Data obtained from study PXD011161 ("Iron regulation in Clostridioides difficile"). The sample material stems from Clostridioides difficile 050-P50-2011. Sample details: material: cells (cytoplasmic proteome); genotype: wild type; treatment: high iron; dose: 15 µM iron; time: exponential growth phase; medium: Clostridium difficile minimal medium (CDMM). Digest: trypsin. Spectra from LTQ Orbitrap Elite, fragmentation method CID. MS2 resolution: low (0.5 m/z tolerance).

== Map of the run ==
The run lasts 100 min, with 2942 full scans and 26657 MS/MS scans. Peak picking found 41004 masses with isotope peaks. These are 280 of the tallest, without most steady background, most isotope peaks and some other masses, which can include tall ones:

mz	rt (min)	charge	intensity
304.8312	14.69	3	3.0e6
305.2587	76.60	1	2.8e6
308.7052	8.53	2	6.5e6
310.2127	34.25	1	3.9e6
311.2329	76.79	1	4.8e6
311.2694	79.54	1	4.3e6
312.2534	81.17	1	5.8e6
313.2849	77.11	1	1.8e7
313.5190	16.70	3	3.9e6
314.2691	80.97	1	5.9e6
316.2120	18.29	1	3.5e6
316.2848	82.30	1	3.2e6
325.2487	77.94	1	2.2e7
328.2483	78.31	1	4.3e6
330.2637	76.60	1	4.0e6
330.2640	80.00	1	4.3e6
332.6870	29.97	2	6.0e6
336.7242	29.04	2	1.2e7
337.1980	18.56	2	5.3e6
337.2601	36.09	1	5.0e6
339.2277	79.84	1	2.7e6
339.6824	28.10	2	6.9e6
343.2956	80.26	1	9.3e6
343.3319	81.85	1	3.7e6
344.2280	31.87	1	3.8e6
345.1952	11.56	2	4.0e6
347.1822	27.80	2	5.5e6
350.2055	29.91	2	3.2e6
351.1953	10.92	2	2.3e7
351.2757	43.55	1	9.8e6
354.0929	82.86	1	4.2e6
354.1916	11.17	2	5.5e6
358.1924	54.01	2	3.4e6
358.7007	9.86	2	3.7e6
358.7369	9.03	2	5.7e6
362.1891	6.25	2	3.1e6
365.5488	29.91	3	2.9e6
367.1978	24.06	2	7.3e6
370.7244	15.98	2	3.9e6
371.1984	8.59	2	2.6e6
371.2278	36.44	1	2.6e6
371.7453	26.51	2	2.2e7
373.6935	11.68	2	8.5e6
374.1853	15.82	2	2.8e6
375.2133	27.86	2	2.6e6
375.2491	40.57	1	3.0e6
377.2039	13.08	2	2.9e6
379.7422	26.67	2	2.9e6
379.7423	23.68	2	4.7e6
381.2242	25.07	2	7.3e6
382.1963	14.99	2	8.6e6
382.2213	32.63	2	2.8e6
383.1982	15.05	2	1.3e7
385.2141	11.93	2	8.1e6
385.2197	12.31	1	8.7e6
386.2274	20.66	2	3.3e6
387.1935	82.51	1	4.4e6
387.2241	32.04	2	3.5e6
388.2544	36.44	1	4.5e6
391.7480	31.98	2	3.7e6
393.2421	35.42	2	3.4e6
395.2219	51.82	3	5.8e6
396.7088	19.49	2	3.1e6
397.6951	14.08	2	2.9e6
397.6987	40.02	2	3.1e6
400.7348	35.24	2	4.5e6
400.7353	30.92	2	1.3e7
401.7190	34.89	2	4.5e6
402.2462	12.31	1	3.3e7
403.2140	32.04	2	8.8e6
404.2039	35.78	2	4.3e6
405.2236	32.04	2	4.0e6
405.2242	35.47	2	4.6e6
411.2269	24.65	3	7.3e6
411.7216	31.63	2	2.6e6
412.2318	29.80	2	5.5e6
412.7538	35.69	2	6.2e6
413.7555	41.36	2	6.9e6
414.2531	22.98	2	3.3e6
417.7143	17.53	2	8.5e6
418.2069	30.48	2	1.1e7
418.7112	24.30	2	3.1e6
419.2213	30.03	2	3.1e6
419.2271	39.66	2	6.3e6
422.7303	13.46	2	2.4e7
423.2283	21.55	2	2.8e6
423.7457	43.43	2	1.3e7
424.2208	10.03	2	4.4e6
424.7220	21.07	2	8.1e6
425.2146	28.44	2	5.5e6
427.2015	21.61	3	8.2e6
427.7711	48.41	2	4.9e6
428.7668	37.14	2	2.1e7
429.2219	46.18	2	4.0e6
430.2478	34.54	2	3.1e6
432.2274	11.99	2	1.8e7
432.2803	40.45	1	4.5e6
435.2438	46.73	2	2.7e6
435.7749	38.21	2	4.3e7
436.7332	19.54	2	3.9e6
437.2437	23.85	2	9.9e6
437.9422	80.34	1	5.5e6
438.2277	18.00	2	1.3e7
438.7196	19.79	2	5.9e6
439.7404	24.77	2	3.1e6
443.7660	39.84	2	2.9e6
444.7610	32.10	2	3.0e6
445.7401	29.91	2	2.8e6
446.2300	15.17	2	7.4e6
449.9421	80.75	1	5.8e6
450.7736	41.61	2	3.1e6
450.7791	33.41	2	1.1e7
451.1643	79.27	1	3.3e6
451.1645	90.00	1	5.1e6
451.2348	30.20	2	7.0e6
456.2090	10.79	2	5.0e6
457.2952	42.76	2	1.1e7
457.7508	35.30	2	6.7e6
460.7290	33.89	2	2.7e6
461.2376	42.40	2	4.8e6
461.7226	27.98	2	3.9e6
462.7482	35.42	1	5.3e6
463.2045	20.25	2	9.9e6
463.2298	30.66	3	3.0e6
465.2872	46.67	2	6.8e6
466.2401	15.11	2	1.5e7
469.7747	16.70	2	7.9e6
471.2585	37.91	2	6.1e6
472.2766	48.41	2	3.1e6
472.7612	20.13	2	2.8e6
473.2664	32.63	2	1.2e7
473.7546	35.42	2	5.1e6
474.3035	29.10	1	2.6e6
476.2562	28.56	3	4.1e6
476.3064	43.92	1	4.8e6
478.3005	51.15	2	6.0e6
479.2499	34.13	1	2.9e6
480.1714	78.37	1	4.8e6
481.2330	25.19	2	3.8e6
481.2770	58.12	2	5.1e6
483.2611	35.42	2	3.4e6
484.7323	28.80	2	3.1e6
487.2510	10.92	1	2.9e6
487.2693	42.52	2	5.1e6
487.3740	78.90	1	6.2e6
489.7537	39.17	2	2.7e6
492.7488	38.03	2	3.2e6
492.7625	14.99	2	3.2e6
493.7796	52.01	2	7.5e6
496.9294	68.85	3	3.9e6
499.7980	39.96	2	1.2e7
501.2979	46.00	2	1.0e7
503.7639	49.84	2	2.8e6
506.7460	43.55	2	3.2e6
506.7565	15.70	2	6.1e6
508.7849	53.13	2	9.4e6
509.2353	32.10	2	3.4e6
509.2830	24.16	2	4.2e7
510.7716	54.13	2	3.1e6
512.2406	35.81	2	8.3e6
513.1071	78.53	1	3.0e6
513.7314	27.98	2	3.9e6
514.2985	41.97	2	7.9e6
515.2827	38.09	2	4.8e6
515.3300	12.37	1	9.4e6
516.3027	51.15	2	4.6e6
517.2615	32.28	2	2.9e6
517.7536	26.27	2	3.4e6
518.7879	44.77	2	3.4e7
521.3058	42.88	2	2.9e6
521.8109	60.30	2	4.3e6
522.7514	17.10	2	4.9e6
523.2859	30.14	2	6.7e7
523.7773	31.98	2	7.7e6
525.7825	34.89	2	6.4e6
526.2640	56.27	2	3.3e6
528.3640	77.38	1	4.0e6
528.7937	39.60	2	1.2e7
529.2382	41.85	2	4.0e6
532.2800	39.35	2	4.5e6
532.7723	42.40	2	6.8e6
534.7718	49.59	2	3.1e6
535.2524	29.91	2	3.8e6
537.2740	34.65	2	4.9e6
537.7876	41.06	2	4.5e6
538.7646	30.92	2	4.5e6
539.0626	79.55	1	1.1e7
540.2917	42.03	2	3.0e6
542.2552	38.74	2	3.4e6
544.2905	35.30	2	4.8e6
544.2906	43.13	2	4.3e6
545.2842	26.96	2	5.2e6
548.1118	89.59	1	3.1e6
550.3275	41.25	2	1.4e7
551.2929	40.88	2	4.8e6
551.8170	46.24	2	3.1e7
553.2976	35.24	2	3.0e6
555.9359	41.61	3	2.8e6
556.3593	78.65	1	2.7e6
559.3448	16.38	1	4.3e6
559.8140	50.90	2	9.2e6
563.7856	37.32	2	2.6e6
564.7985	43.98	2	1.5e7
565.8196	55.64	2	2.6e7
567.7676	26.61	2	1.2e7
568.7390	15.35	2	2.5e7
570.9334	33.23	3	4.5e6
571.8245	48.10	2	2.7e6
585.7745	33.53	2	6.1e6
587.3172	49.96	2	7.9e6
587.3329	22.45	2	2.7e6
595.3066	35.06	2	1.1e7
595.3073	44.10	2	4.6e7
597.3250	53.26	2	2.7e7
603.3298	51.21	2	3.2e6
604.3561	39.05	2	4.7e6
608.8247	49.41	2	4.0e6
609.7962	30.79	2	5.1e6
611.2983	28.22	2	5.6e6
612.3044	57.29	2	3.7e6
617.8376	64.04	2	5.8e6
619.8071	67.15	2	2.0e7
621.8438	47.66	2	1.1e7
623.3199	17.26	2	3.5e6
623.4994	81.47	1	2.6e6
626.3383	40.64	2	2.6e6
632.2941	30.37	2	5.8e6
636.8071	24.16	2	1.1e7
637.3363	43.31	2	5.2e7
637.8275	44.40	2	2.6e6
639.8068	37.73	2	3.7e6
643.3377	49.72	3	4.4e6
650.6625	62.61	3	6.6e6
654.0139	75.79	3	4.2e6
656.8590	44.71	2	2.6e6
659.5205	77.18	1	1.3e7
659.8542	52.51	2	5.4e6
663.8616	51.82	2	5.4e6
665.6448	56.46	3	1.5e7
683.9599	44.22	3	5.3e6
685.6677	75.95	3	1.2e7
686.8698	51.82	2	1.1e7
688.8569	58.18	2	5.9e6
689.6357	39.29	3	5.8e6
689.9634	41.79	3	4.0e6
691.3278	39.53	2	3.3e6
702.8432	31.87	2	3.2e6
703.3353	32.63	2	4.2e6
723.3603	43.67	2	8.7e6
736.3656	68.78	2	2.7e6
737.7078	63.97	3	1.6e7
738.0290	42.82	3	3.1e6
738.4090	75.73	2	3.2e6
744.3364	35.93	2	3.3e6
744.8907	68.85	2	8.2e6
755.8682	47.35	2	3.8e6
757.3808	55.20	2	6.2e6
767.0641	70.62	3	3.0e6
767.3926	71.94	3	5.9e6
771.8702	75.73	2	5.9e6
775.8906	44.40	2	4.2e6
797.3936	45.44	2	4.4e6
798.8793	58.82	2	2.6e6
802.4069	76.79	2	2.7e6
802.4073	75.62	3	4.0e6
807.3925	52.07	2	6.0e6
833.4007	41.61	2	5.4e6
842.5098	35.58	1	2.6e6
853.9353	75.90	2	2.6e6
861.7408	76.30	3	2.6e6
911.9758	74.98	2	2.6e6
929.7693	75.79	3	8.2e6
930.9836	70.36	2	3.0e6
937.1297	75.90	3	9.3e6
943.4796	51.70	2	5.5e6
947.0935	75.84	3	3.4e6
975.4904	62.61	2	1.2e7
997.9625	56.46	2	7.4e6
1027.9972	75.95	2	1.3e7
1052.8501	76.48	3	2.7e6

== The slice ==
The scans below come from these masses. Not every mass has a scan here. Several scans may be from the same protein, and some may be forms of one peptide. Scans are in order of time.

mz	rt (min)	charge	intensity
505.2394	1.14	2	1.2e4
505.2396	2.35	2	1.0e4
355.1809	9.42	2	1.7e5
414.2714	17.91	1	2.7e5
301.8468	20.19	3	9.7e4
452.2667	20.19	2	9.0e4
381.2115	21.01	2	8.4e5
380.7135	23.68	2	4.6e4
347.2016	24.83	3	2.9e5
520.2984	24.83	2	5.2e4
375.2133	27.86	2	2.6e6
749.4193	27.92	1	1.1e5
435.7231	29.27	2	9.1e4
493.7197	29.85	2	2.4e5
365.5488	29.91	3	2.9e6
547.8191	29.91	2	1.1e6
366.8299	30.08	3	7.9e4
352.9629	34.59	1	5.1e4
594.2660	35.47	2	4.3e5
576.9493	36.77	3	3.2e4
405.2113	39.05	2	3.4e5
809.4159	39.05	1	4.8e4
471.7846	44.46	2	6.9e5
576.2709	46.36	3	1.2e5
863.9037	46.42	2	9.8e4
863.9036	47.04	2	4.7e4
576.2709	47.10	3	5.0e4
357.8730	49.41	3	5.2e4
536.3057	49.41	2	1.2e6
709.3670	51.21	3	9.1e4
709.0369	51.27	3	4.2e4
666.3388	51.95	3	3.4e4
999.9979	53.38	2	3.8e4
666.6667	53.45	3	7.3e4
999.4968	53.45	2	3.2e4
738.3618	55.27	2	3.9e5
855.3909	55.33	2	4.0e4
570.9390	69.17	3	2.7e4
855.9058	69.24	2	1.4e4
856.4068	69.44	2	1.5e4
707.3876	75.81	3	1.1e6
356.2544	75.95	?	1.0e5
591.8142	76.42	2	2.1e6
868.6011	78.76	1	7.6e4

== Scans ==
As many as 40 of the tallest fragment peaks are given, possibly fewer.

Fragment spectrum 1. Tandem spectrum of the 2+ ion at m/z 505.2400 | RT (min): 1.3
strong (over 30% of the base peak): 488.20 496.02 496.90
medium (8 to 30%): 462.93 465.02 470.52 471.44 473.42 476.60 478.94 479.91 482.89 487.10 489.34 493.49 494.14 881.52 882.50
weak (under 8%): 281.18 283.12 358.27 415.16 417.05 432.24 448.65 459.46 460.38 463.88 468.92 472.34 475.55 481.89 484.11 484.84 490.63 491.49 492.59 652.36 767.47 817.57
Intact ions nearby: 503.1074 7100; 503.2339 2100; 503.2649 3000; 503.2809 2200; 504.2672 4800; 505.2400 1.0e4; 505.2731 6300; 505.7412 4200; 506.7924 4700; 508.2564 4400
Putative IDs:
1) KNDTTM[+15.9949]QR, 98%
Matched peaks: p-H2O^2 496.02 | y7 881.52 | y7 iso1 882.50 | y6 767.47 | b4 459.46 | y5 652.36 | b7-H2O 817.57 | b3 358.27

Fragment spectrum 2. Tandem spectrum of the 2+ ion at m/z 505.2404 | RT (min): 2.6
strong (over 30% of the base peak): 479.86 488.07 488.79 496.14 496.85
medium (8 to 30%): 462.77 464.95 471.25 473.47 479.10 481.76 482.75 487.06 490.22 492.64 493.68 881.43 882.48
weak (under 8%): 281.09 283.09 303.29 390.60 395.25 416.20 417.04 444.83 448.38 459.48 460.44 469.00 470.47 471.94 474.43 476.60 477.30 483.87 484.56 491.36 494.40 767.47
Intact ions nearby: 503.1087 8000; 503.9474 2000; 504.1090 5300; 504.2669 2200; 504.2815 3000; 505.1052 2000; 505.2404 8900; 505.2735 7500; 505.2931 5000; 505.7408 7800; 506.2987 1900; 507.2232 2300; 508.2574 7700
Putative IDs:
1) KNDTTM[+15.9949]QR, 95%
Matched peaks: p-H2O^2 496.14 | y7 881.43 | y6 767.47 | y2 303.29

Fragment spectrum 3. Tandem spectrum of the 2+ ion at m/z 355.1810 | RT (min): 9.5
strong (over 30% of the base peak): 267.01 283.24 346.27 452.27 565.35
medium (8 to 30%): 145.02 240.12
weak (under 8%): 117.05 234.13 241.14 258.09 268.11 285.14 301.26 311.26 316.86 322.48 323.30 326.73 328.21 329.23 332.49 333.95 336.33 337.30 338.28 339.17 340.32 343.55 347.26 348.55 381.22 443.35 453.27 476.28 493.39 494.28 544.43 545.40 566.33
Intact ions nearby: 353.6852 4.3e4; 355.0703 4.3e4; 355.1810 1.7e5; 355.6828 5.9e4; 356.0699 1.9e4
Putative IDs:
1) GSLAM[+15.9949]SK, 99%
Matched peaks: p-H2O^2 346.27 | y4 452.27 | y5 565.35 | y5^2 283.24 | b3-H2O 240.12 | b2 145.02 | y3 381.22 | y5 iso1 566.33 | y4 iso1 453.27 | b3 258.09 | y6^2 326.73 | b4 329.23 | y2 234.13 | a2 117.05 | b5 476.28

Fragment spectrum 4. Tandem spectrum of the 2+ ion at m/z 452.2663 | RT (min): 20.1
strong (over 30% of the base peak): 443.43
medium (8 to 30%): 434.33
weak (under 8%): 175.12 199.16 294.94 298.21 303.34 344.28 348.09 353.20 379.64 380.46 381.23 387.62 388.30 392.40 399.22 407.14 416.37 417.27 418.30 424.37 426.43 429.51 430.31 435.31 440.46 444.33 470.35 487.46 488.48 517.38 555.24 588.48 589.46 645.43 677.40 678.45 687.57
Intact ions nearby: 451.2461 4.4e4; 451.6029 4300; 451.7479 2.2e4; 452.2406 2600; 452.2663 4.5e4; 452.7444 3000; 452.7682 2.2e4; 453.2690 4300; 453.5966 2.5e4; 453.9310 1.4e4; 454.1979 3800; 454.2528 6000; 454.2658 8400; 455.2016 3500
Putative IDs:
1) ESVTALKR, 99%
Matched peaks: p-H2O^2 443.43 | y5 588.48 | y6^2 344.28 | y4 487.46 | y3 416.37 | b4 417.27 | y5 iso1 589.46

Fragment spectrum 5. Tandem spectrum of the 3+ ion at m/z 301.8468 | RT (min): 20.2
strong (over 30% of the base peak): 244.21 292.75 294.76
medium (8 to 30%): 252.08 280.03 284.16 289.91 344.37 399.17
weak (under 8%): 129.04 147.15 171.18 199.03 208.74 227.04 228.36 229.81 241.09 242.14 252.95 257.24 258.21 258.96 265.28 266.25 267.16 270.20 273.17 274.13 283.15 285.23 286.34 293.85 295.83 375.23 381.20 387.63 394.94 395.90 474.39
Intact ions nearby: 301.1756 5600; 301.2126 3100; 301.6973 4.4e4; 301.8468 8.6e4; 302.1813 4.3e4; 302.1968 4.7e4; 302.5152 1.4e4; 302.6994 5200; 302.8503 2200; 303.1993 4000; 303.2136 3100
Putative IDs:
1) ESVTALKR, 99%
Matched peaks: y5^2 294.76 | y4^2 244.21 | y6^2 344.37 | b4-H2O or y3-NH3 399.17 | b2-H2O 199.03

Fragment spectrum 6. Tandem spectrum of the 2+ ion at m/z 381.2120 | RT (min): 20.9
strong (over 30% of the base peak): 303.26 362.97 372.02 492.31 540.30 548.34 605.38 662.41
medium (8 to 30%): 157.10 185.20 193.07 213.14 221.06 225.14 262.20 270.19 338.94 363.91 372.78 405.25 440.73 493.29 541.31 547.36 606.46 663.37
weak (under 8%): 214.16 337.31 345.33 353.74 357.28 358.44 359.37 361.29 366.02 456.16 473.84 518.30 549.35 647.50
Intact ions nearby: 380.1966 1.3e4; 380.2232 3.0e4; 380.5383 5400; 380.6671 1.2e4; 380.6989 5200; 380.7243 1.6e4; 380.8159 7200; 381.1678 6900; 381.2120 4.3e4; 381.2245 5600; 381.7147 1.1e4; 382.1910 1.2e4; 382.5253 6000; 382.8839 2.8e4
Putative IDs:
1) VGISTER, 95%
Matched peaks: y4 492.31 | y6 662.41 | p-H2O^2 372.02 | y5 605.38 | y5^2 303.26 | y4 iso1 493.29 | y3 405.25 | b3 270.19 | y6 iso1 663.37 | y5 iso1 606.46 | b2 157.10 | b4 357.28

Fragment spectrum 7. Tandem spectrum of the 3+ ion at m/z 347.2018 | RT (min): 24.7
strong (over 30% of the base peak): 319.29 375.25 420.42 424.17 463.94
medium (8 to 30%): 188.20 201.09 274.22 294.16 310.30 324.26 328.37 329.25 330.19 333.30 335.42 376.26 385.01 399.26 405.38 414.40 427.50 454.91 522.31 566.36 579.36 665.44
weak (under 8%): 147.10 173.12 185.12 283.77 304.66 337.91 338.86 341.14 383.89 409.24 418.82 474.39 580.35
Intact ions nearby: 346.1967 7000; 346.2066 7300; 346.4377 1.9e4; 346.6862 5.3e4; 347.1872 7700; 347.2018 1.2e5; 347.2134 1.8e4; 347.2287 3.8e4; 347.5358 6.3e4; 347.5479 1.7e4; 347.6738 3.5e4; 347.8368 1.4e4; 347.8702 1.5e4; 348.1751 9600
Putative IDs:
1) LVHESVTVR, 99%
Matched peaks: y3 375.25 | b8-H2O^2 424.17 | y8^2 463.94 | b6-H2O^2 324.26 | y2 274.22 | y7^2 414.40 | b6^2 333.30 | y3 iso1 376.26 | y3^2 188.20 | y7-H2O^2 405.38 | y8-H2O^2 454.91 | b5 566.36 | b6 665.44 | b5^2 283.77 | b7^2 383.89 | y4 474.39 | a2 185.12

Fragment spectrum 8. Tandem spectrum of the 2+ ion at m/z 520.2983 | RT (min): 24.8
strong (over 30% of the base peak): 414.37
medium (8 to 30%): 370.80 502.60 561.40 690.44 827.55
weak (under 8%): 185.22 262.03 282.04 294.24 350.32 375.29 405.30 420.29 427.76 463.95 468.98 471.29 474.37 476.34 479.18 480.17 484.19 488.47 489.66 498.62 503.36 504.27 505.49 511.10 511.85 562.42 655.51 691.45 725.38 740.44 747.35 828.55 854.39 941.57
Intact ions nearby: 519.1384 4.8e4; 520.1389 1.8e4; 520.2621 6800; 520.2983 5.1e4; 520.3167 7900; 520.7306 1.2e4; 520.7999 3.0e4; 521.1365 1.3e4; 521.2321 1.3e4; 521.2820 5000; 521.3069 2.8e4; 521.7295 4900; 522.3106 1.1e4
The same neutral mass as scan 7, at another charge and at about the same time. Shared peaks include that scan's y3, y7^2 and y8^2.
Putative IDs:
1) LVHESVTVR, 99%
Matched peaks: y7^2 414.37 | y6 690.44 | y5 561.40 | y7 827.55 | y8^2 463.95 | b3 350.32 | y6 iso1 691.45 | b4 479.18 | y7 iso1 828.55 | y5 iso1 562.42 | y7-H2O^2 405.30 | y3 375.29 | a2 185.22 | b4 iso1 480.17

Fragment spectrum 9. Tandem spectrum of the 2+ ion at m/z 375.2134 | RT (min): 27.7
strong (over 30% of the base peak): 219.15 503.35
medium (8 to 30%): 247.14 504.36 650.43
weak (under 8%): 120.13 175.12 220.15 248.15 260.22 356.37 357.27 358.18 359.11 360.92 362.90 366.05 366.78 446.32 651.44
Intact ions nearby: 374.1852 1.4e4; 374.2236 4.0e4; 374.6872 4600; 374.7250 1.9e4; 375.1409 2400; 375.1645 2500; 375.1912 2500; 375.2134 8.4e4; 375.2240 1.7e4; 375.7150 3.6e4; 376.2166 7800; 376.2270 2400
Putative IDs:
1) VFGEVAK, 98%
Matched peaks: y5 503.35 | a2 219.15 | b2 247.14 | y6 650.43 | y5 iso1 504.36 | immonium F 120.13 | y6 iso1 651.44

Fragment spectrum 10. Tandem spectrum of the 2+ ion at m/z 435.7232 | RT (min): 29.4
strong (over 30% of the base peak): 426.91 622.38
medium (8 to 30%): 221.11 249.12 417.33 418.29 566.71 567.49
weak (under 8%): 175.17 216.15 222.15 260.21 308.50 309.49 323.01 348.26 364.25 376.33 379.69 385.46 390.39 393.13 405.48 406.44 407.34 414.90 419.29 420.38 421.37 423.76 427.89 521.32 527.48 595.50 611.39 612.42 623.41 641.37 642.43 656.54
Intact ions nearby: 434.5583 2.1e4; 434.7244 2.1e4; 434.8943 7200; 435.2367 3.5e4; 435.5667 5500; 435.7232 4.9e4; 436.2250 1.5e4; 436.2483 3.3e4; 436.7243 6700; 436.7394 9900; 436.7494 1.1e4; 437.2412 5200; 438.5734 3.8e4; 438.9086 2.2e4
Putative IDs:
1) TFTNM[+15.9949]LK, 99%
Matched peaks: p-H2O^2 426.91 | y5 622.38 | a2 221.11 | b2 249.12 | y5 iso1 623.41 | b5 611.39 | y4 521.32 | y2 260.21

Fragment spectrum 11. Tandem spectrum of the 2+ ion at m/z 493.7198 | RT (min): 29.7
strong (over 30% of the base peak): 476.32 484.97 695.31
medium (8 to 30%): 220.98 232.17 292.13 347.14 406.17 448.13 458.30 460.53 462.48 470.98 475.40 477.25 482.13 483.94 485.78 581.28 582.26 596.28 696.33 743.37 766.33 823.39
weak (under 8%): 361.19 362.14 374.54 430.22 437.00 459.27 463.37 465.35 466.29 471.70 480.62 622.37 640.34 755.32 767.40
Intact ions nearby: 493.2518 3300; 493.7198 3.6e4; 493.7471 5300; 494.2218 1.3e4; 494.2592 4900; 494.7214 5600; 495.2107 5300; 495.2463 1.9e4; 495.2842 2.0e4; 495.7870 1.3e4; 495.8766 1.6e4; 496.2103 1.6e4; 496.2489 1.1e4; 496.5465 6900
Putative IDs:
1) YGANSFN[+0.9840]GR, 99%
Matched peaks: p-H2O^2 484.97 | y6 695.31 | y5 581.28 | y3 347.14 | y2 232.17 | b2 220.98 | y7 766.33 | y8 823.39 | b4 406.17 | b3 292.13 | y5 iso1 582.26 | y6 iso1 696.33 | b6-H2O 622.37 | y7 iso1 767.40 | b6 640.34 | b7 755.32

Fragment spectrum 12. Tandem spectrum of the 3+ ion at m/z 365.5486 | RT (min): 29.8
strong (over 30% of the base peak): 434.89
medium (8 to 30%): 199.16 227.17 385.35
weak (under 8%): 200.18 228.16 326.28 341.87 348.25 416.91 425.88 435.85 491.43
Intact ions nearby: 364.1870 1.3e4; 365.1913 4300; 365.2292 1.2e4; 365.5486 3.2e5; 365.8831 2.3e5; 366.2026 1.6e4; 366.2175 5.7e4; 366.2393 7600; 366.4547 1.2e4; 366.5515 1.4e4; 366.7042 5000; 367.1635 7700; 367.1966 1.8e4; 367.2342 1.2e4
Putative IDs:
1) LIVSSSPHVR, 90%
Matched peaks: y8^2 434.89 | a2 or y5^3 199.16 | b2 227.17 | y7^2 385.35 | y8-H2O^2 425.88 | y9^2 491.43 | y6^2 341.87

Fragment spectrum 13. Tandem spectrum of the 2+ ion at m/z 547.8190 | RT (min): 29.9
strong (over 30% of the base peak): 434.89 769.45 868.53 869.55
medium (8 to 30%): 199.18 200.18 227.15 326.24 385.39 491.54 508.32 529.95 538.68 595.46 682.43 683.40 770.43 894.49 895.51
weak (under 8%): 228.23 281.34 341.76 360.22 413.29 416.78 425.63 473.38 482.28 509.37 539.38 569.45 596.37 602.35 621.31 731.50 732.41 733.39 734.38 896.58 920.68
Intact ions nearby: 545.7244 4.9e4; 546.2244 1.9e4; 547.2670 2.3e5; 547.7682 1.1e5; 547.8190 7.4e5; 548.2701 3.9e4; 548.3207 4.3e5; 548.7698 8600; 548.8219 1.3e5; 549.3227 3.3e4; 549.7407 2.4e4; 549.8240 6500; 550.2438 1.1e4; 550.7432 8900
The same neutral mass as scan 12, in a different charge state and at about the same time. Shared peaks include scan 12's b2, y6^2, y8^2 and y9^2.
Putative IDs:
1) LIVSSSPHVR, 99%
Matched peaks: y8^2 434.89 | y8 868.53 | y7 769.45 | y8 iso1 869.55 | b2 227.15 | y4 508.32 | y6 682.43 | y5 595.46 | y7 iso1 770.43 | a2 199.18 | p-H2O^2 538.68 | b3 326.24 | y9^2 491.54 | y7^2 or a4 385.39 | y6 iso1 683.40 | b9 920.68 | b4 413.29 | y4 iso1 509.37 | y5 iso1 596.37 | y6^2 341.76 | b6-H2O 569.45

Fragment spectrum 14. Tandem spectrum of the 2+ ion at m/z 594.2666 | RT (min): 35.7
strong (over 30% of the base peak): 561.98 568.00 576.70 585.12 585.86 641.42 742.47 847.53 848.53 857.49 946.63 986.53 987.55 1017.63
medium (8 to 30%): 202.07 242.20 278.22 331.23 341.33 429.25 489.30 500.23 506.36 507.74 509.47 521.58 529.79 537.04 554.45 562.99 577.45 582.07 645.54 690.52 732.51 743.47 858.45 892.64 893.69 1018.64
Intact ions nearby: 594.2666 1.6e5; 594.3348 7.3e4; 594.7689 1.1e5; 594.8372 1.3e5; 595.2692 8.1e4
Putative IDs:
1) SNEDTSYIMK, 99%
Matched peaks: p-H2O^2 585.12 | y8 986.53 | y7 857.49 | y6 742.47 | y8 iso1 987.55 | y5 641.42 | y7 iso1 858.45 | y4 554.45 | b2 202.07 | y6 iso1 743.47 | y2 278.22 | b3 331.23 | b4-NH3 or y7^2 429.25

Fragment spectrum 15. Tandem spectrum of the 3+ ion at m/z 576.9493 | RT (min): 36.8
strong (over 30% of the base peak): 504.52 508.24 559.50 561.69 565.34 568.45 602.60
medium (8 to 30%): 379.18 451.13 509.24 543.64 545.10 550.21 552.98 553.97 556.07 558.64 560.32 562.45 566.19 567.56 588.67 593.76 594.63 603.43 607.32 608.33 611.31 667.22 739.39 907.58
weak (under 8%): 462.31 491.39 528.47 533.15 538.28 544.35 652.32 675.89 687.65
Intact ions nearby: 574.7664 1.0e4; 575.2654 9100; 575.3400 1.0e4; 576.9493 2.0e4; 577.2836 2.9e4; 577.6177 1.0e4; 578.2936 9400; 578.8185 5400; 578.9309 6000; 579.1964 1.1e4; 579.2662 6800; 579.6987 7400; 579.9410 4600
Putative IDs:
1) VTHINLNDNTVEGM[+15.9949]R, 90%
Matched peaks: b5 565.34 | y4 508.24 | b11-H2O^2 602.60 | b10^2 561.69 | y5 607.32 | b10-H2O^2 552.98 | y3 379.18 | b5 iso1 566.19 | y4 iso1 509.24 | y5 iso1 608.33 | b11^2 611.31 | b4 451.13 | b8 907.58 | b12^2 675.89

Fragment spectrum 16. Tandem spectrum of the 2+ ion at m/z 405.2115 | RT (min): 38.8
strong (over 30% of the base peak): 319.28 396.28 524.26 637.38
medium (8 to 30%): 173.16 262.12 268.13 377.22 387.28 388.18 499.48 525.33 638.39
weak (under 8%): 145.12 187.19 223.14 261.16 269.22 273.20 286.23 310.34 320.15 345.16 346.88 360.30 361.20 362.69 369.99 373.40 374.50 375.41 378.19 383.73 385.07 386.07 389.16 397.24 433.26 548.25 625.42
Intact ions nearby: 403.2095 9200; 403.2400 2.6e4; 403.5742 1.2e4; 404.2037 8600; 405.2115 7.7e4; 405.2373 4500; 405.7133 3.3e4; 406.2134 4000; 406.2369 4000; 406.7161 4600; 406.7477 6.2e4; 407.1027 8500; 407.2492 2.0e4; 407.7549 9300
Putative IDs:
1) ATLFDSR, 99%
Matched peaks: p-H2O^2 396.28 | y5 637.38 | y4 524.26 | y5^2 319.28 | b3-H2O 268.13 | y3 377.22 | b2 173.16 | y5 iso1 638.39 | y2 262.12 | y4 iso1 525.33 | b5 548.25 | a2 145.12 | b4 433.26 | y3 iso1 378.19 | b3 286.23

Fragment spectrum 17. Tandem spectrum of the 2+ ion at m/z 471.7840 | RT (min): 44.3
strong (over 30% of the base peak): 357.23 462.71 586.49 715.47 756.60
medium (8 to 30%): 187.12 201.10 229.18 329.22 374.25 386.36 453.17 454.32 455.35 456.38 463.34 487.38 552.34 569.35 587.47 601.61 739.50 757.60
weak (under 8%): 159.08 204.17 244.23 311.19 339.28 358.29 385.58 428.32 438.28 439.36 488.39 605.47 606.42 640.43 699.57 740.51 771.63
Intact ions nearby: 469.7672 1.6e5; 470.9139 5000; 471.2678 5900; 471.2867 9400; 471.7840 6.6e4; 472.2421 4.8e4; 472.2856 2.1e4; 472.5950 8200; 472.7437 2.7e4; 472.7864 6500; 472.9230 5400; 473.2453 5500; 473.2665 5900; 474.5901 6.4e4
Putative IDs:
1) GEGIVLAVGK, 99%
Matched peaks: y6 586.49 | p-H2O^2 462.71 | y8 756.60 | b4 357.23 | a4 329.22 | y6 iso1 587.47 | y5 487.38 | y8 iso1 757.60 | y4 374.25 | b5 456.38 | b8 739.50 | b2 187.12 | b6 569.35 | y2 204.17 | a5 428.32 | b8 iso1 740.51 | b4 iso1 358.29 | b7 640.43 | y5 iso1 488.39 | b4-H2O 339.28 | a2 159.08 | b5-H2O 438.28 | y7 699.57

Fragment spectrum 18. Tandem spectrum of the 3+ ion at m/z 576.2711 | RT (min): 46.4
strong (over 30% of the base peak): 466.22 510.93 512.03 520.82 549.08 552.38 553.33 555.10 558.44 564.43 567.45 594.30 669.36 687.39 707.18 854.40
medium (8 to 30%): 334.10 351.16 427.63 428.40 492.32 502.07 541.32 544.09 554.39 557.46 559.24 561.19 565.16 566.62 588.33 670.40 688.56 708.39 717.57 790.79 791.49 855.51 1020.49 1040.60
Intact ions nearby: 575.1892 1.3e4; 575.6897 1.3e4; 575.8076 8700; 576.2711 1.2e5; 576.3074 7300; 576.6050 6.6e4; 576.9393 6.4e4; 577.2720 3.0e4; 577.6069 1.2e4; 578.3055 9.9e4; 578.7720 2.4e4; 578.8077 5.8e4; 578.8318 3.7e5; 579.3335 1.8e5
Putative IDs:
1) QSVSSVVGEM[+15.9949]LQDGM[+15.9949]K, 99%
Matched peaks: y9^2 520.82 | y4 466.22 | y13^2 or y6 707.18 | b11-H2O^2 558.44 | y5 594.30 | b7-H2O 669.36 | b7 687.39 | b11^2 567.45 | y7 854.40 | b10^2 510.93 | y3-NH3 334.10 | b10 1020.49 | y9 1040.60 | y7 iso1 855.51 | y8^2 492.32 | b6 588.33 | y3 351.16 | b7 iso1 688.56 | b14^2 717.57

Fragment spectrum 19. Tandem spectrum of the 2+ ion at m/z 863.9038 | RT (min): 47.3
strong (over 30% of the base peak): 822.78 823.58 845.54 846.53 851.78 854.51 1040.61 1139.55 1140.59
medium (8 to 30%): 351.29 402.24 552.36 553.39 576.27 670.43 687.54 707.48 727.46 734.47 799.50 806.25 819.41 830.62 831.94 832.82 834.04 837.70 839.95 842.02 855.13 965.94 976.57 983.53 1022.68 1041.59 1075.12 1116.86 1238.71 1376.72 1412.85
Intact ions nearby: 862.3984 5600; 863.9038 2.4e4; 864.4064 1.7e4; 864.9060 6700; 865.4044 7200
The same neutral mass as scan 18, in a different charge state. Recurring here: that scan's b7, y3, y7 and y9.
Putative IDs:
1) QSVSSVVGEM[+15.9949]LQDGM[+15.9949]K, 99%
Matched peaks: y9 1040.61 | y10 1139.55 | a9 845.54 | y7 854.51 | y10 iso1 1140.59 | y9 iso1 1041.59 | b7-NH3 670.43 | p-H2O^2 855.13 | y11 1238.71 | y8 983.53 | y13 1412.85 | y6 707.48 | b4 402.24 | y5-H2O 576.27 | y3 351.29 | b13 1376.72 | b7 687.54 | b8-NH3 727.46

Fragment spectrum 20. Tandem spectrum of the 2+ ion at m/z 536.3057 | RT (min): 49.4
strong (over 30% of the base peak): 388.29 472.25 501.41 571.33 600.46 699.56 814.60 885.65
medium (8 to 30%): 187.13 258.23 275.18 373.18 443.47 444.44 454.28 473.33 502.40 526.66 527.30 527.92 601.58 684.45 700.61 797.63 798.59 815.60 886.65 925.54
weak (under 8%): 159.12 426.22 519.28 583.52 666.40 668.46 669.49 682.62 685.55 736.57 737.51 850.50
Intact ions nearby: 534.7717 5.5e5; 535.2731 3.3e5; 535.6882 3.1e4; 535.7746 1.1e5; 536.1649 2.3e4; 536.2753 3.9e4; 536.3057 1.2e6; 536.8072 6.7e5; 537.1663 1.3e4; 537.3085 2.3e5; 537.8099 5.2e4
Putative IDs:
1) DAADVVLLQK, 99%
Matched peaks: y5 600.46 | b5 472.25 | y7 814.60 | y4 501.41 | y8 885.65 | y6 699.56 | b6 571.33 | y3 388.29 | b7 684.45 | b4 373.18 | b8 or y7-NH3 797.63 | b3 or y2-NH3 258.23 | y7 iso1 815.60 | y5 iso1 601.58 | y8^2 443.47 | b2 187.13 | b9 925.54 | p-H2O^2 527.30 | y8 iso1 886.65 | b5-H2O 454.28 | y6 iso1 700.61 | y2 275.18 | b5 iso1 473.33 | y4 iso1 502.40 | a2 159.12 | y5-NH3 583.52 | b7 iso1 685.55 | b7-H2O 666.40 | y6-NH3 682.62

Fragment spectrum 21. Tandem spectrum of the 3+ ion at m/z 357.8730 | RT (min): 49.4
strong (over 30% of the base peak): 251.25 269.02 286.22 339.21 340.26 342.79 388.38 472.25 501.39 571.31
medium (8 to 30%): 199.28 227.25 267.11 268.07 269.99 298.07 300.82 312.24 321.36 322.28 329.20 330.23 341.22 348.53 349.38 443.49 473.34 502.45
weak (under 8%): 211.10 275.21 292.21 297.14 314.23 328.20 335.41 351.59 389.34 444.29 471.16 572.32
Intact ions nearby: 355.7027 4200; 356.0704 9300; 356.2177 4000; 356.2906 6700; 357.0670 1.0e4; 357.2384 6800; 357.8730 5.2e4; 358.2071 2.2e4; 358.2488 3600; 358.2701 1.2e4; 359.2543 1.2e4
Same neutral mass as scan 20, at another charge and at about the same time. The peaks in common include that scan's b5, b6, y2, y3, y4 and y8^2.
Putative IDs:
1) DAADVVLLQK, 99%
Matched peaks: y4 501.39 | b6^2 286.22 | b5 472.25 | y4^2 251.25 | b7^2 342.79 | y3 388.38 | b6 571.31 | y4 iso1 502.45 | y5^2 300.82 | y8^2 443.49 | b5 iso1 473.34 | y2 275.21 | y3 iso1 389.34 | b6 iso1 572.32

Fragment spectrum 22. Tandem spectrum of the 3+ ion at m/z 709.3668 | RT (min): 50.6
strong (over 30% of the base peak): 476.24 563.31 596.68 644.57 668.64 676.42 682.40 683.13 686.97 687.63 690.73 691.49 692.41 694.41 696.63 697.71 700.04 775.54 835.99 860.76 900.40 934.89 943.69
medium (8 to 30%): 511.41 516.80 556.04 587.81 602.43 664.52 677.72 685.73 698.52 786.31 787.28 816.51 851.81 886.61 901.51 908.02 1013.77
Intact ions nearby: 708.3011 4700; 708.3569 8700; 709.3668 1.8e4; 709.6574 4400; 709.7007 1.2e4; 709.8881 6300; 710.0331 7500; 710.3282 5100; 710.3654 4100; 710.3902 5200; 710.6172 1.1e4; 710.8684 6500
Putative IDs: no confident match

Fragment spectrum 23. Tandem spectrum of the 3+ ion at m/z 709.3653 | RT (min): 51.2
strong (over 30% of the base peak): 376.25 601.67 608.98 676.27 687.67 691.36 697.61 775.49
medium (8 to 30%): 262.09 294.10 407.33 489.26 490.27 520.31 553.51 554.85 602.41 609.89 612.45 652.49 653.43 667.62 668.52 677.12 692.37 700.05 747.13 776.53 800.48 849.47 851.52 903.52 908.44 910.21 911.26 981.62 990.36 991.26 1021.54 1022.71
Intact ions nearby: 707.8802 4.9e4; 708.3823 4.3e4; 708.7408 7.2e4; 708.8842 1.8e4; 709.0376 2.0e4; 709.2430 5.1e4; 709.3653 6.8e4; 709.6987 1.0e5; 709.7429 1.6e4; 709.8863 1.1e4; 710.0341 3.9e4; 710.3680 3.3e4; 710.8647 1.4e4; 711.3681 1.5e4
Putative IDs:
1) KFVSTLVQDSN[+0.9840]GNSQLIM[+15.9949]K, 95%
Matched peaks: y12^2 or b6 676.27 | b7 775.49 | b7 iso1 776.53 | b18-H2O^2 981.62 | y4 520.31 | y10^2 554.85 | y2 294.10 | y7 849.47 | y9 1021.54 | b8 903.52 | y3 407.33 | y11^2 612.45 | b18^2 or y18-H2O^2 990.36 | b10^2 553.51 | b16-H2O^2 851.52

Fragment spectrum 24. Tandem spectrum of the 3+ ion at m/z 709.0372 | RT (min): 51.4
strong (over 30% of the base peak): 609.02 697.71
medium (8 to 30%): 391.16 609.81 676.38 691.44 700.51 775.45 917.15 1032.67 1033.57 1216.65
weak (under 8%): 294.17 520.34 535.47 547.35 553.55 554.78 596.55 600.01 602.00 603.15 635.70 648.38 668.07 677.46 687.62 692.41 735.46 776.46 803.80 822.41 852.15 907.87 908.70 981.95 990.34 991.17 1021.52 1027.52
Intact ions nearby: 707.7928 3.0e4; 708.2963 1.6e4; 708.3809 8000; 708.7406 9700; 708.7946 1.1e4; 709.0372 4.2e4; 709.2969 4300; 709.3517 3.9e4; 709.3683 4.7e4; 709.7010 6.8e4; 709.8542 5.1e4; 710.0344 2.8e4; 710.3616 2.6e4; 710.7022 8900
Against scan 23, this peptide measures about 0.98 Da lighter. The peaks in common include scan 23's b7, b10^2, y2 and y4.
Putative IDs:
1) KFVSTLVQDSNGNSQLIM[+15.9949]K, 99%
Matched peaks: b6 676.38 | b7 775.45 | b6 iso1 677.46 | y4 520.34 | b7 iso1 776.46 | y6 735.46 | b10^2 553.55 | y2 294.17 | y5 648.38

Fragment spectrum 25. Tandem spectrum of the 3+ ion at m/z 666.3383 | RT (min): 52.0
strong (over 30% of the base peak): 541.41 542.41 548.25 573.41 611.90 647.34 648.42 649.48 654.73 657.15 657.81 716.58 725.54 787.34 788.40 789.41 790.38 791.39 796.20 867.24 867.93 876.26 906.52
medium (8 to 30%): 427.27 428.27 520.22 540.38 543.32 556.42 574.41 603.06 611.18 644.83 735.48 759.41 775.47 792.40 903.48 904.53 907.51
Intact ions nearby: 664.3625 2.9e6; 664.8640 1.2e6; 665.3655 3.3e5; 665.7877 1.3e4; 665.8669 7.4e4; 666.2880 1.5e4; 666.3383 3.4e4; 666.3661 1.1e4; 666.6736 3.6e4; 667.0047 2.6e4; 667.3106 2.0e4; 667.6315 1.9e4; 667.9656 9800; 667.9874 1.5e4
Relative to scan 24, this peptide measures about 128.10 Da lighter. Recurring here: that scan's y4, y5 and y6. Moved by the same mass: that scan's b6 to 548.25 (b5 here), b7 to 647.34 (b6 here).
Putative IDs:
1) FVSTLVQDSNGNSQLIM[+15.9949]K, 90%
Matched peaks: y5 648.42 | y16^2 876.26 | y13^2 725.54 | b6 647.34 | y8 906.52 | b15^2 796.20 | y11^2 611.90 | b5 548.25 | y8 iso1 907.51 | b7 775.47 | y4 520.22 | y6 735.48

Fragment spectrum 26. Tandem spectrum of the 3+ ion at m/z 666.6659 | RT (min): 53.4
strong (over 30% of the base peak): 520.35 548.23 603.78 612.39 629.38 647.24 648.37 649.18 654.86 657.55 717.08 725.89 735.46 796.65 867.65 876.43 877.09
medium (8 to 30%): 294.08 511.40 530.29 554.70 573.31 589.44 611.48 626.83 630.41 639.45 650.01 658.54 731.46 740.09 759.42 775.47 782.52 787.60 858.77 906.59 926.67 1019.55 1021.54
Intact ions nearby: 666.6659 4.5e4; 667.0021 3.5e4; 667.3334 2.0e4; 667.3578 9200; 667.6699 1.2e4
Against scan 25, this peptide measures about 0.98 Da heavier. The peaks in common include that scan's b15^2, y4, y5, y6, y8, y11^2, y13^2 and y16^2.
Putative IDs:
1) FVSTLVQDSN[+0.9840]GNSQLIM[+15.9949]K, 95%
Matched peaks: y13^2 725.89 | y5 648.37 | y16^2 876.43 | y11^2 612.39 | b15^2 796.65 | b6-H2O 629.38 | y4 520.35 | b5 548.23 | y6 735.46 | y9^2 511.40 | b17^2 926.67 | y8 906.59 | b7 775.47 | y10^2 554.70 | b5-H2O 530.29 | y2 294.08 | y14^2 782.52 | y9 1021.54 | b15-H2O^2 787.60 | b14^2 740.09

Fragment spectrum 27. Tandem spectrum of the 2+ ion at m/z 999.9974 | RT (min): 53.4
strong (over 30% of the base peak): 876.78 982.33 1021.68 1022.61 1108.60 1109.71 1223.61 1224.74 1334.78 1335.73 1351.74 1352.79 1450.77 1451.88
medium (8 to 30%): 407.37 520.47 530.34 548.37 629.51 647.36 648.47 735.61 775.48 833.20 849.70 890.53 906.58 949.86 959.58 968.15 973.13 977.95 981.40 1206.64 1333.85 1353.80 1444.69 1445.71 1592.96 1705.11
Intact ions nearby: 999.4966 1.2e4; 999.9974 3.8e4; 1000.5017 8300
Putative IDs:
1) FVSTLVQDSN[+0.9840]GNSQLIM[+15.9949]K picked at isotope +1, 90%
Matched peaks: y12 1351.74 | y11 1223.61 | y12 iso1 1352.79 | y9 1021.68 | y16^2 876.78 | y10 1108.60 | y10 iso1 1109.71 | y11 iso1 1224.74 | y13 1450.77 | y9 iso1 1022.61 | y7 849.70 | b5 548.37 | y15^2 833.20 | b6 647.36 | y6 735.61 | b8 890.53 | y5 648.47 | y8 906.58 | b6-H2O 629.51 | y3 407.37 | y4 520.47 | b7 775.48 | b9-H2O 959.58 | y11-NH3 1206.64 | b5-H2O 530.34

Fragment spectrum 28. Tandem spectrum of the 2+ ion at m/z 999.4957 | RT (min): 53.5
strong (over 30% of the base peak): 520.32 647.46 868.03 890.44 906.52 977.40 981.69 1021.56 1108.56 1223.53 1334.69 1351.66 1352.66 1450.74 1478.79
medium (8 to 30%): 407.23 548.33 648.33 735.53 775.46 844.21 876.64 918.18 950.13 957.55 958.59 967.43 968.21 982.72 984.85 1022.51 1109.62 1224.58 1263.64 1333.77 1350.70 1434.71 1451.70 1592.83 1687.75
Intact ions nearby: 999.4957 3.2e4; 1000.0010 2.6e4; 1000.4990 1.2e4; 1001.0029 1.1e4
Same neutral mass as scan 26, in a different charge state and at about the same time. The peaks in common include that scan's b5, b7, y4, y6, y8, y9 and y16^2.
Putative IDs:
1) FVSTLVQDSN[+0.9840]GNSQLIM[+15.9949]K, 95%
Matched peaks: y12 1351.66 | y11 1223.53 | y13 1450.74 | y10 1108.56 | y9 1021.56 | y4 520.32 | y8 906.52 | b14 1478.79 | b6 647.46 | y12 iso1 1352.66 | b8 890.44 | b9 977.40 | b5 548.33 | y6 735.53 | y16^2 876.64 | y10 iso1 1109.62 | b13-NH3 or y12-H2O 1333.77 | y13 iso1 1451.70 | b13 1350.70 | b7 775.46 | y11 iso1 1224.58 | y9 iso1 1022.51 | b12 1263.64 | y3 407.23

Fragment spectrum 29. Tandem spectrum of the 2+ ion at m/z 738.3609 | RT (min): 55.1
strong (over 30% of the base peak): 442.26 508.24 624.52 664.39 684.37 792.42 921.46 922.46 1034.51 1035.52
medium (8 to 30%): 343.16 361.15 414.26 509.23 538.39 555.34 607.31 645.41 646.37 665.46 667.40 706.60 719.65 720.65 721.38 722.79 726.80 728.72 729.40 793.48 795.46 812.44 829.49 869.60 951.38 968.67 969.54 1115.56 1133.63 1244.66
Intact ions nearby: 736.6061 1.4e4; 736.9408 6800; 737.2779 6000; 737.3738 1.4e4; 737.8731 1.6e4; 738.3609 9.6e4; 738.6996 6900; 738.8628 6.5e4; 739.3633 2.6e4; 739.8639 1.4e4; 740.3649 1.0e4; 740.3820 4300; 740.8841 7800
Putative IDs:
1) DLNVLEQGVM[+15.9949]EGR, 99%
Matched peaks: y9 1034.51 | y8 921.46 | y6 664.39 | y7 792.42 | y4 508.24 | b4 442.26 | y11^2 624.52 | y9 iso1 1035.52 | b6 684.37 | y8 iso1 922.46 | b3 343.16 | b5 555.34 | b9 968.67 | b7 812.44 | y7 iso1 793.48 | y6 iso1 665.46 | p-H2O^2 729.40 | y5 607.31 | b11 1244.66 | a4 414.26 | y10 1133.63 | y3 361.15 | b7-NH3 795.46 | b5-NH3 538.39 | b9 iso1 969.54 | b6-NH3 667.40 | b10 1115.56 | y4 iso1 509.23 | b8 869.60

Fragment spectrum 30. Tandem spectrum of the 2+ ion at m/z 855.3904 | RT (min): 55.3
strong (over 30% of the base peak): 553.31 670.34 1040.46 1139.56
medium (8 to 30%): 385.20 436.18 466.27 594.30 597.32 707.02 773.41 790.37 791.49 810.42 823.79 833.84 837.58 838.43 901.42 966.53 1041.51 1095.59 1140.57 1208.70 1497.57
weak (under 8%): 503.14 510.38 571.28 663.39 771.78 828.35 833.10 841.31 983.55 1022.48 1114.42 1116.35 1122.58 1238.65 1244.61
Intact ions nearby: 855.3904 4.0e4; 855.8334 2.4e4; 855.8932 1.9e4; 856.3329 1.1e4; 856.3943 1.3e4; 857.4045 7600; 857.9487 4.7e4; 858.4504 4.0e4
Against scan 18, the neutral mass is about 17.03 Da lighter. The peaks in common include that scan's y4, y5 and y9. Moved by the same mass: scan 18's b6 to 571.28, b7 to 670.34.
Putative IDs:
1) [-17.0265]-QSVSSVVGEM[+15.9949]LQDGM[+15.9949]K, 99%
Matched peaks: y9 1040.46 | y10 1139.56 | b6-H2O 553.31 | b7 670.34 | y9 iso1 1041.51 | y13^2 707.02 | b4 385.20 | y10 iso1 1140.57 | y4 466.27 | y5 594.30 | y8 983.55 | y12^2 663.39 | y9-H2O 1022.48 | y10-NH3 1122.58 | y11 1238.65 | b6 571.28 | a9 828.35 | b12 1244.61

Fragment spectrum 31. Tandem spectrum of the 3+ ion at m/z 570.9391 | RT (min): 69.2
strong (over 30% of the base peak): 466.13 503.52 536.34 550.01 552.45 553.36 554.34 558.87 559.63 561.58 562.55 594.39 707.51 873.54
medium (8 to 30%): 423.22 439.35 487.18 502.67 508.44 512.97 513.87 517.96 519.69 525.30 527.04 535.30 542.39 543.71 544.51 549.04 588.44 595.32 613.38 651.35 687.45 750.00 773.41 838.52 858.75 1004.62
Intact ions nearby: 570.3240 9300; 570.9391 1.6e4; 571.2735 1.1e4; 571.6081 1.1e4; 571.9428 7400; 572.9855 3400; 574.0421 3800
Compared with scan 18, the neutral mass is about 16.00 Da lighter. The peaks in common include that scan's b6, b7, y4 and y5. Shifted by that mass, divided by the ion's charge: scan 18's b10 to 1004.62, b11^2 to 559.63, y7 to 838.52, y9^2 to 512.97.
Putative IDs:
1) QSVSSVVGEMLQDGM[+15.9949]K, 90%
Matched peaks: y5 594.39 | b11^2 559.63 | y6 707.51 | y4 466.13 | b9 873.54 | y9^2 512.97 | b6 588.44 | b7 687.45 | y7 838.52 | b10 1004.62 | y5 iso1 595.32

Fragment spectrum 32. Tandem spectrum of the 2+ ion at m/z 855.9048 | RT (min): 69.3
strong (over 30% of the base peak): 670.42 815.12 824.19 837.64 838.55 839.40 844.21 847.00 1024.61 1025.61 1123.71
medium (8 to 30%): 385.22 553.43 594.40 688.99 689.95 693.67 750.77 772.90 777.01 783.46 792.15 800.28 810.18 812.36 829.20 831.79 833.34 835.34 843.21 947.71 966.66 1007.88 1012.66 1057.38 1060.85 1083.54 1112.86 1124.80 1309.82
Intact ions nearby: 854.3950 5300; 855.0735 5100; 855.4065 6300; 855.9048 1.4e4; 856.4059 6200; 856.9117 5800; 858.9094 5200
Putative IDs:
1) QSVSSVVGEM[+15.9949]LQDGMK, 55%
2) QSVSSVVGEMLQDGM[+15.9949]K, 35%
Matched peaks (top candidate): y9 1024.61 | y10 1123.71 | p-H2O^2 847.00 | y9 iso1 1025.61 | b7-NH3 670.42 | y10 iso1 1124.80 | y15^2 792.15 | b4-NH3 385.22 | y12 1309.82

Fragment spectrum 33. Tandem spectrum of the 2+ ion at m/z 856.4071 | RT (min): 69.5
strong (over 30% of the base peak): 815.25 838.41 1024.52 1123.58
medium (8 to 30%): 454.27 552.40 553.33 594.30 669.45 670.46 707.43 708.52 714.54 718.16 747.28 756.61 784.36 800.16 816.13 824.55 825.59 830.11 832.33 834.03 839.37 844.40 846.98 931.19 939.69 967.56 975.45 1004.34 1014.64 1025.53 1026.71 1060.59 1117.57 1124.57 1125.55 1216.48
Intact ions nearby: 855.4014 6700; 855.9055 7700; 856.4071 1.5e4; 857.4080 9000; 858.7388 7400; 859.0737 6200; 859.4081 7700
Putative IDs:
1) QSVSSVVGEMLQDGM[+15.9949]K picked at isotope +1, 90%
Matched peaks: y7 838.41 | y9 1024.52 | y10 1123.58 | y10 iso1 1124.57 | y9 iso1 1025.53 | y7 iso1 839.37 | p-H2O^2 846.98 | y6 707.43 | b7-NH3 670.46 | y5 594.30 | y8 967.56 | b11 1117.57 | b7-H2O 669.45

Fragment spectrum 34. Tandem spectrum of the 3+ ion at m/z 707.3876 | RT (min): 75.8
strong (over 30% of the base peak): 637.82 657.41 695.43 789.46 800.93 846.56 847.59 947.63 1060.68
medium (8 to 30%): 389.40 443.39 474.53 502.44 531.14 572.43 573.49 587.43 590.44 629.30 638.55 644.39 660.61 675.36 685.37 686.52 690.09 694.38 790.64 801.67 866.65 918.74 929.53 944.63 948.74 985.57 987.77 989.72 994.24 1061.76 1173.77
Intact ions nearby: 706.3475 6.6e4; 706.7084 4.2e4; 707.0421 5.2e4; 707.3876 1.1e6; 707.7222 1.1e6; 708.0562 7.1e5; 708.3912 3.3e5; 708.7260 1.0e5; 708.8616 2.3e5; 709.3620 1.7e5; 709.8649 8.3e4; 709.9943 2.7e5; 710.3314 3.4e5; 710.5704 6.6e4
Putative IDs:
1) ITDLFISQAAITGESAILEK, 50%
2) ITDLFISQAAITGESAIIEK, 50%
Matched peaks (top candidate): y8 846.56 | y10 or b10 1060.68 | b12^2 637.82 | y9 947.63 | y7 789.46 | y8 iso1 847.59 | b16-H2O^2 800.93 | y4 502.44 | b11^2 587.43 | b5 590.44 | b11 1173.77 | y5 573.49 | y6 660.61 | b17^2 866.65 | b5-H2O 572.43 | y3 389.40 | y9 iso1 948.74 | y10^2 or b10^2 531.14 | b9 989.72 | y9^2 474.53 | b4 443.39 | y9-H2O 929.53 | b19^2 987.77 | b8 918.74 | y18-H2O^2 944.63

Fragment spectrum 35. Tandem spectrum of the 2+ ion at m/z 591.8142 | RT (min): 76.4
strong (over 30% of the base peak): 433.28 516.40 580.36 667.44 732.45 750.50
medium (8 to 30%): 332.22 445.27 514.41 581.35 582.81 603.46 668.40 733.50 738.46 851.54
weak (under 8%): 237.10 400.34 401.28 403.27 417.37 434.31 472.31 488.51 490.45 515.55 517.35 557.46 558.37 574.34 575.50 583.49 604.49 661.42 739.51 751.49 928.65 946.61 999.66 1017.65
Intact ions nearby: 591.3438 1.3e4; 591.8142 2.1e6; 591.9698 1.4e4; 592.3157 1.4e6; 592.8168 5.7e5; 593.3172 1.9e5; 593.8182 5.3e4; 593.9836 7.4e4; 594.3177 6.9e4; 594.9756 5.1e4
Putative IDs:
1) AFLLASFPVAM[+15.9949], 99%
Matched peaks: y5 580.36 | y4 433.28 | y6 667.44 | b5 516.40 | b7-H2O 732.45 | b7 750.50 | y7 738.46 | b6 603.46 | b4 445.27 | y5 iso1 581.35 | b3 332.22 | y6 iso1 668.40 | y8 851.54 | b7-H2O iso1 733.50 | p-H2O^2 582.81 | y4 iso1 434.31 | b7 iso1 751.49 | b10 1017.65 | y2 237.10 | a6 575.50 | b9-H2O 928.65 | b5 iso1 517.35 | y7 iso1 739.51 | b10-H2O 999.66 | b6 iso1 604.49 | a4 417.37

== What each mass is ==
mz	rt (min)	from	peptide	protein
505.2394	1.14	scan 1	KNDTTM[+15.9949]QR	Magnesium-transporting ATPase, P-type 1 (A0AAX3GZ22)
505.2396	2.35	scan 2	KNDTTM[+15.9949]QR	Magnesium-transporting ATPase, P-type 1 (A0AAX3GZ22)
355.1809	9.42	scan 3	GSLAM[+15.9949]SK	Magnesium-transporting ATPase, P-type 1 (A0AAX3GZ22)
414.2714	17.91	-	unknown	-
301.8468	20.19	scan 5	ESVTALKR	Magnesium-transporting ATPase, P-type 1 (A0AAX3GZ22)
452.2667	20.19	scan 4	ESVTALKR	Magnesium-transporting ATPase, P-type 1 (A0AAX3GZ22)
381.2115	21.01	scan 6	VGISTER	Magnesium-transporting ATPase, P-type 1 (A0AAX3GZ22)
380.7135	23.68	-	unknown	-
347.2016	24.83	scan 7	LVHESVTVR	Magnesium-transporting ATPase, P-type 1 (A0AAX3GZ22)
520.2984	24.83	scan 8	LVHESVTVR	Magnesium-transporting ATPase, P-type 1 (A0AAX3GZ22)
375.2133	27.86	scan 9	VFGEVAK	rnfD
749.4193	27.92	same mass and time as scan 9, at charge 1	VFGEVAK	rnfD
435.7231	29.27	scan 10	TFTNM[+15.9949]LK	Magnesium-transporting ATPase, P-type 1 (A0AAX3GZ22)
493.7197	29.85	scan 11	YGANSFN[+0.9840]GR	Magnesium-transporting ATPase, P-type 1 (A0AAX3GZ22)
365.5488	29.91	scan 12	LIVSSSPHVR	rnfD
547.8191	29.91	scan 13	LIVSSSPHVR	rnfD
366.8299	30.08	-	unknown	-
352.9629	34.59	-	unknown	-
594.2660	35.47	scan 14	SNEDTSYIMK	rnfD
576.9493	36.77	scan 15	VTHINLNDNTVEGM[+15.9949]R	pyrAA1
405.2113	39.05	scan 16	ATLFDSR	Magnesium-transporting ATPase, P-type 1 (A0AAX3GZ22)
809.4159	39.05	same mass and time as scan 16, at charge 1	ATLFDSR	Magnesium-transporting ATPase, P-type 1 (A0AAX3GZ22)
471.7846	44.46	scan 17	GEGIVLAVGK	Magnesium-transporting ATPase, P-type 1 (A0AAX3GZ22)
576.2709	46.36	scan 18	QSVSSVVGEM[+15.9949]LQDGM[+15.9949]K	Magnesium-transporting ATPase, P-type 1 (A0AAX3GZ22)
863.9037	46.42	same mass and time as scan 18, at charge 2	QSVSSVVGEM[+15.9949]LQDGM[+15.9949]K	Magnesium-transporting ATPase, P-type 1 (A0AAX3GZ22)
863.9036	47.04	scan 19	QSVSSVVGEM[+15.9949]LQDGM[+15.9949]K	Magnesium-transporting ATPase, P-type 1 (A0AAX3GZ22)
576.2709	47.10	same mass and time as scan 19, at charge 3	QSVSSVVGEM[+15.9949]LQDGM[+15.9949]K	Magnesium-transporting ATPase, P-type 1 (A0AAX3GZ22)
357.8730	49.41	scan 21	DAADVVLLQK	Magnesium-transporting ATPase, P-type 1 (A0AAX3GZ22)
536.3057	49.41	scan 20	DAADVVLLQK	Magnesium-transporting ATPase, P-type 1 (A0AAX3GZ22)
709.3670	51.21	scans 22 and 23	KFVSTLVQDSN[+0.9840]GNSQLIM[+15.9949]K	Magnesium-transporting ATPase, P-type 1 (A0AAX3GZ22)
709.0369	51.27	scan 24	KFVSTLVQDSNGNSQLIM[+15.9949]K	Magnesium-transporting ATPase, P-type 1 (A0AAX3GZ22)
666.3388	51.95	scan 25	FVSTLVQDSNGNSQLIM[+15.9949]K	Magnesium-transporting ATPase, P-type 1 (A0AAX3GZ22)
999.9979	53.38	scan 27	FVSTLVQDSN[+0.9840]GNSQLIM[+15.9949]K picked at isotope +1	Magnesium-transporting ATPase, P-type 1 (A0AAX3GZ22)
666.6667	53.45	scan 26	FVSTLVQDSN[+0.9840]GNSQLIM[+15.9949]K	Magnesium-transporting ATPase, P-type 1 (A0AAX3GZ22)
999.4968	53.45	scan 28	FVSTLVQDSN[+0.9840]GNSQLIM[+15.9949]K	Magnesium-transporting ATPase, P-type 1 (A0AAX3GZ22)
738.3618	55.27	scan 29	DLNVLEQGVM[+15.9949]EGR	Magnesium-transporting ATPase, P-type 1 (A0AAX3GZ22)
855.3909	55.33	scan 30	[-17.0265]-QSVSSVVGEM[+15.9949]LQDGM[+15.9949]K	Magnesium-transporting ATPase, P-type 1 (A0AAX3GZ22)
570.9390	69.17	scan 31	QSVSSVVGEMLQDGM[+15.9949]K	Magnesium-transporting ATPase, P-type 1 (A0AAX3GZ22)
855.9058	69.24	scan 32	QSVSSVVGEM[+15.9949]LQDGMK (site uncertain)	Magnesium-transporting ATPase, P-type 1 (A0AAX3GZ22)
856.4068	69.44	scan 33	QSVSSVVGEMLQDGM[+15.9949]K picked at isotope +1	Magnesium-transporting ATPase, P-type 1 (A0AAX3GZ22)
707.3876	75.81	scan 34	ITDLFISQAAITGESAILEK (I or L uncertain)	Magnesium-transporting ATPase, P-type 1 (A0AAX3GZ22)
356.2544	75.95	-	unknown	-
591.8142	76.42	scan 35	AFLLASFPVAM[+15.9949]	rnfD
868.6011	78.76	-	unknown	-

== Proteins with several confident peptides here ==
- Scans 1, 2, 3, 4, 5, 6, 7, 8, 10, 11, 16, 17, 18, 19, 20, 21, 23, 24, 25, 26, 27, 28, 29, 30, 31, 32, 33 and 34: 15 peptides of Magnesium-transporting ATPase, P-type 1 (mgtA_2, A0AAX3GZ22). These scans cover residues 4-10, 45-61, 130-138, 174-193, 224-233, 314-320, 424-442, 470-485, 526-533, 556-562, 640-662 and 664-670 of its 887 residues.
- Scans 9, 12, 13, 14 and 35: 4 peptides of Ion-translocating oxidoreductase complex subunit D (rnfD, A0AAX3GWA9). These scans cover residues 5-24, 129-139 and 319-325 of its 325 residues.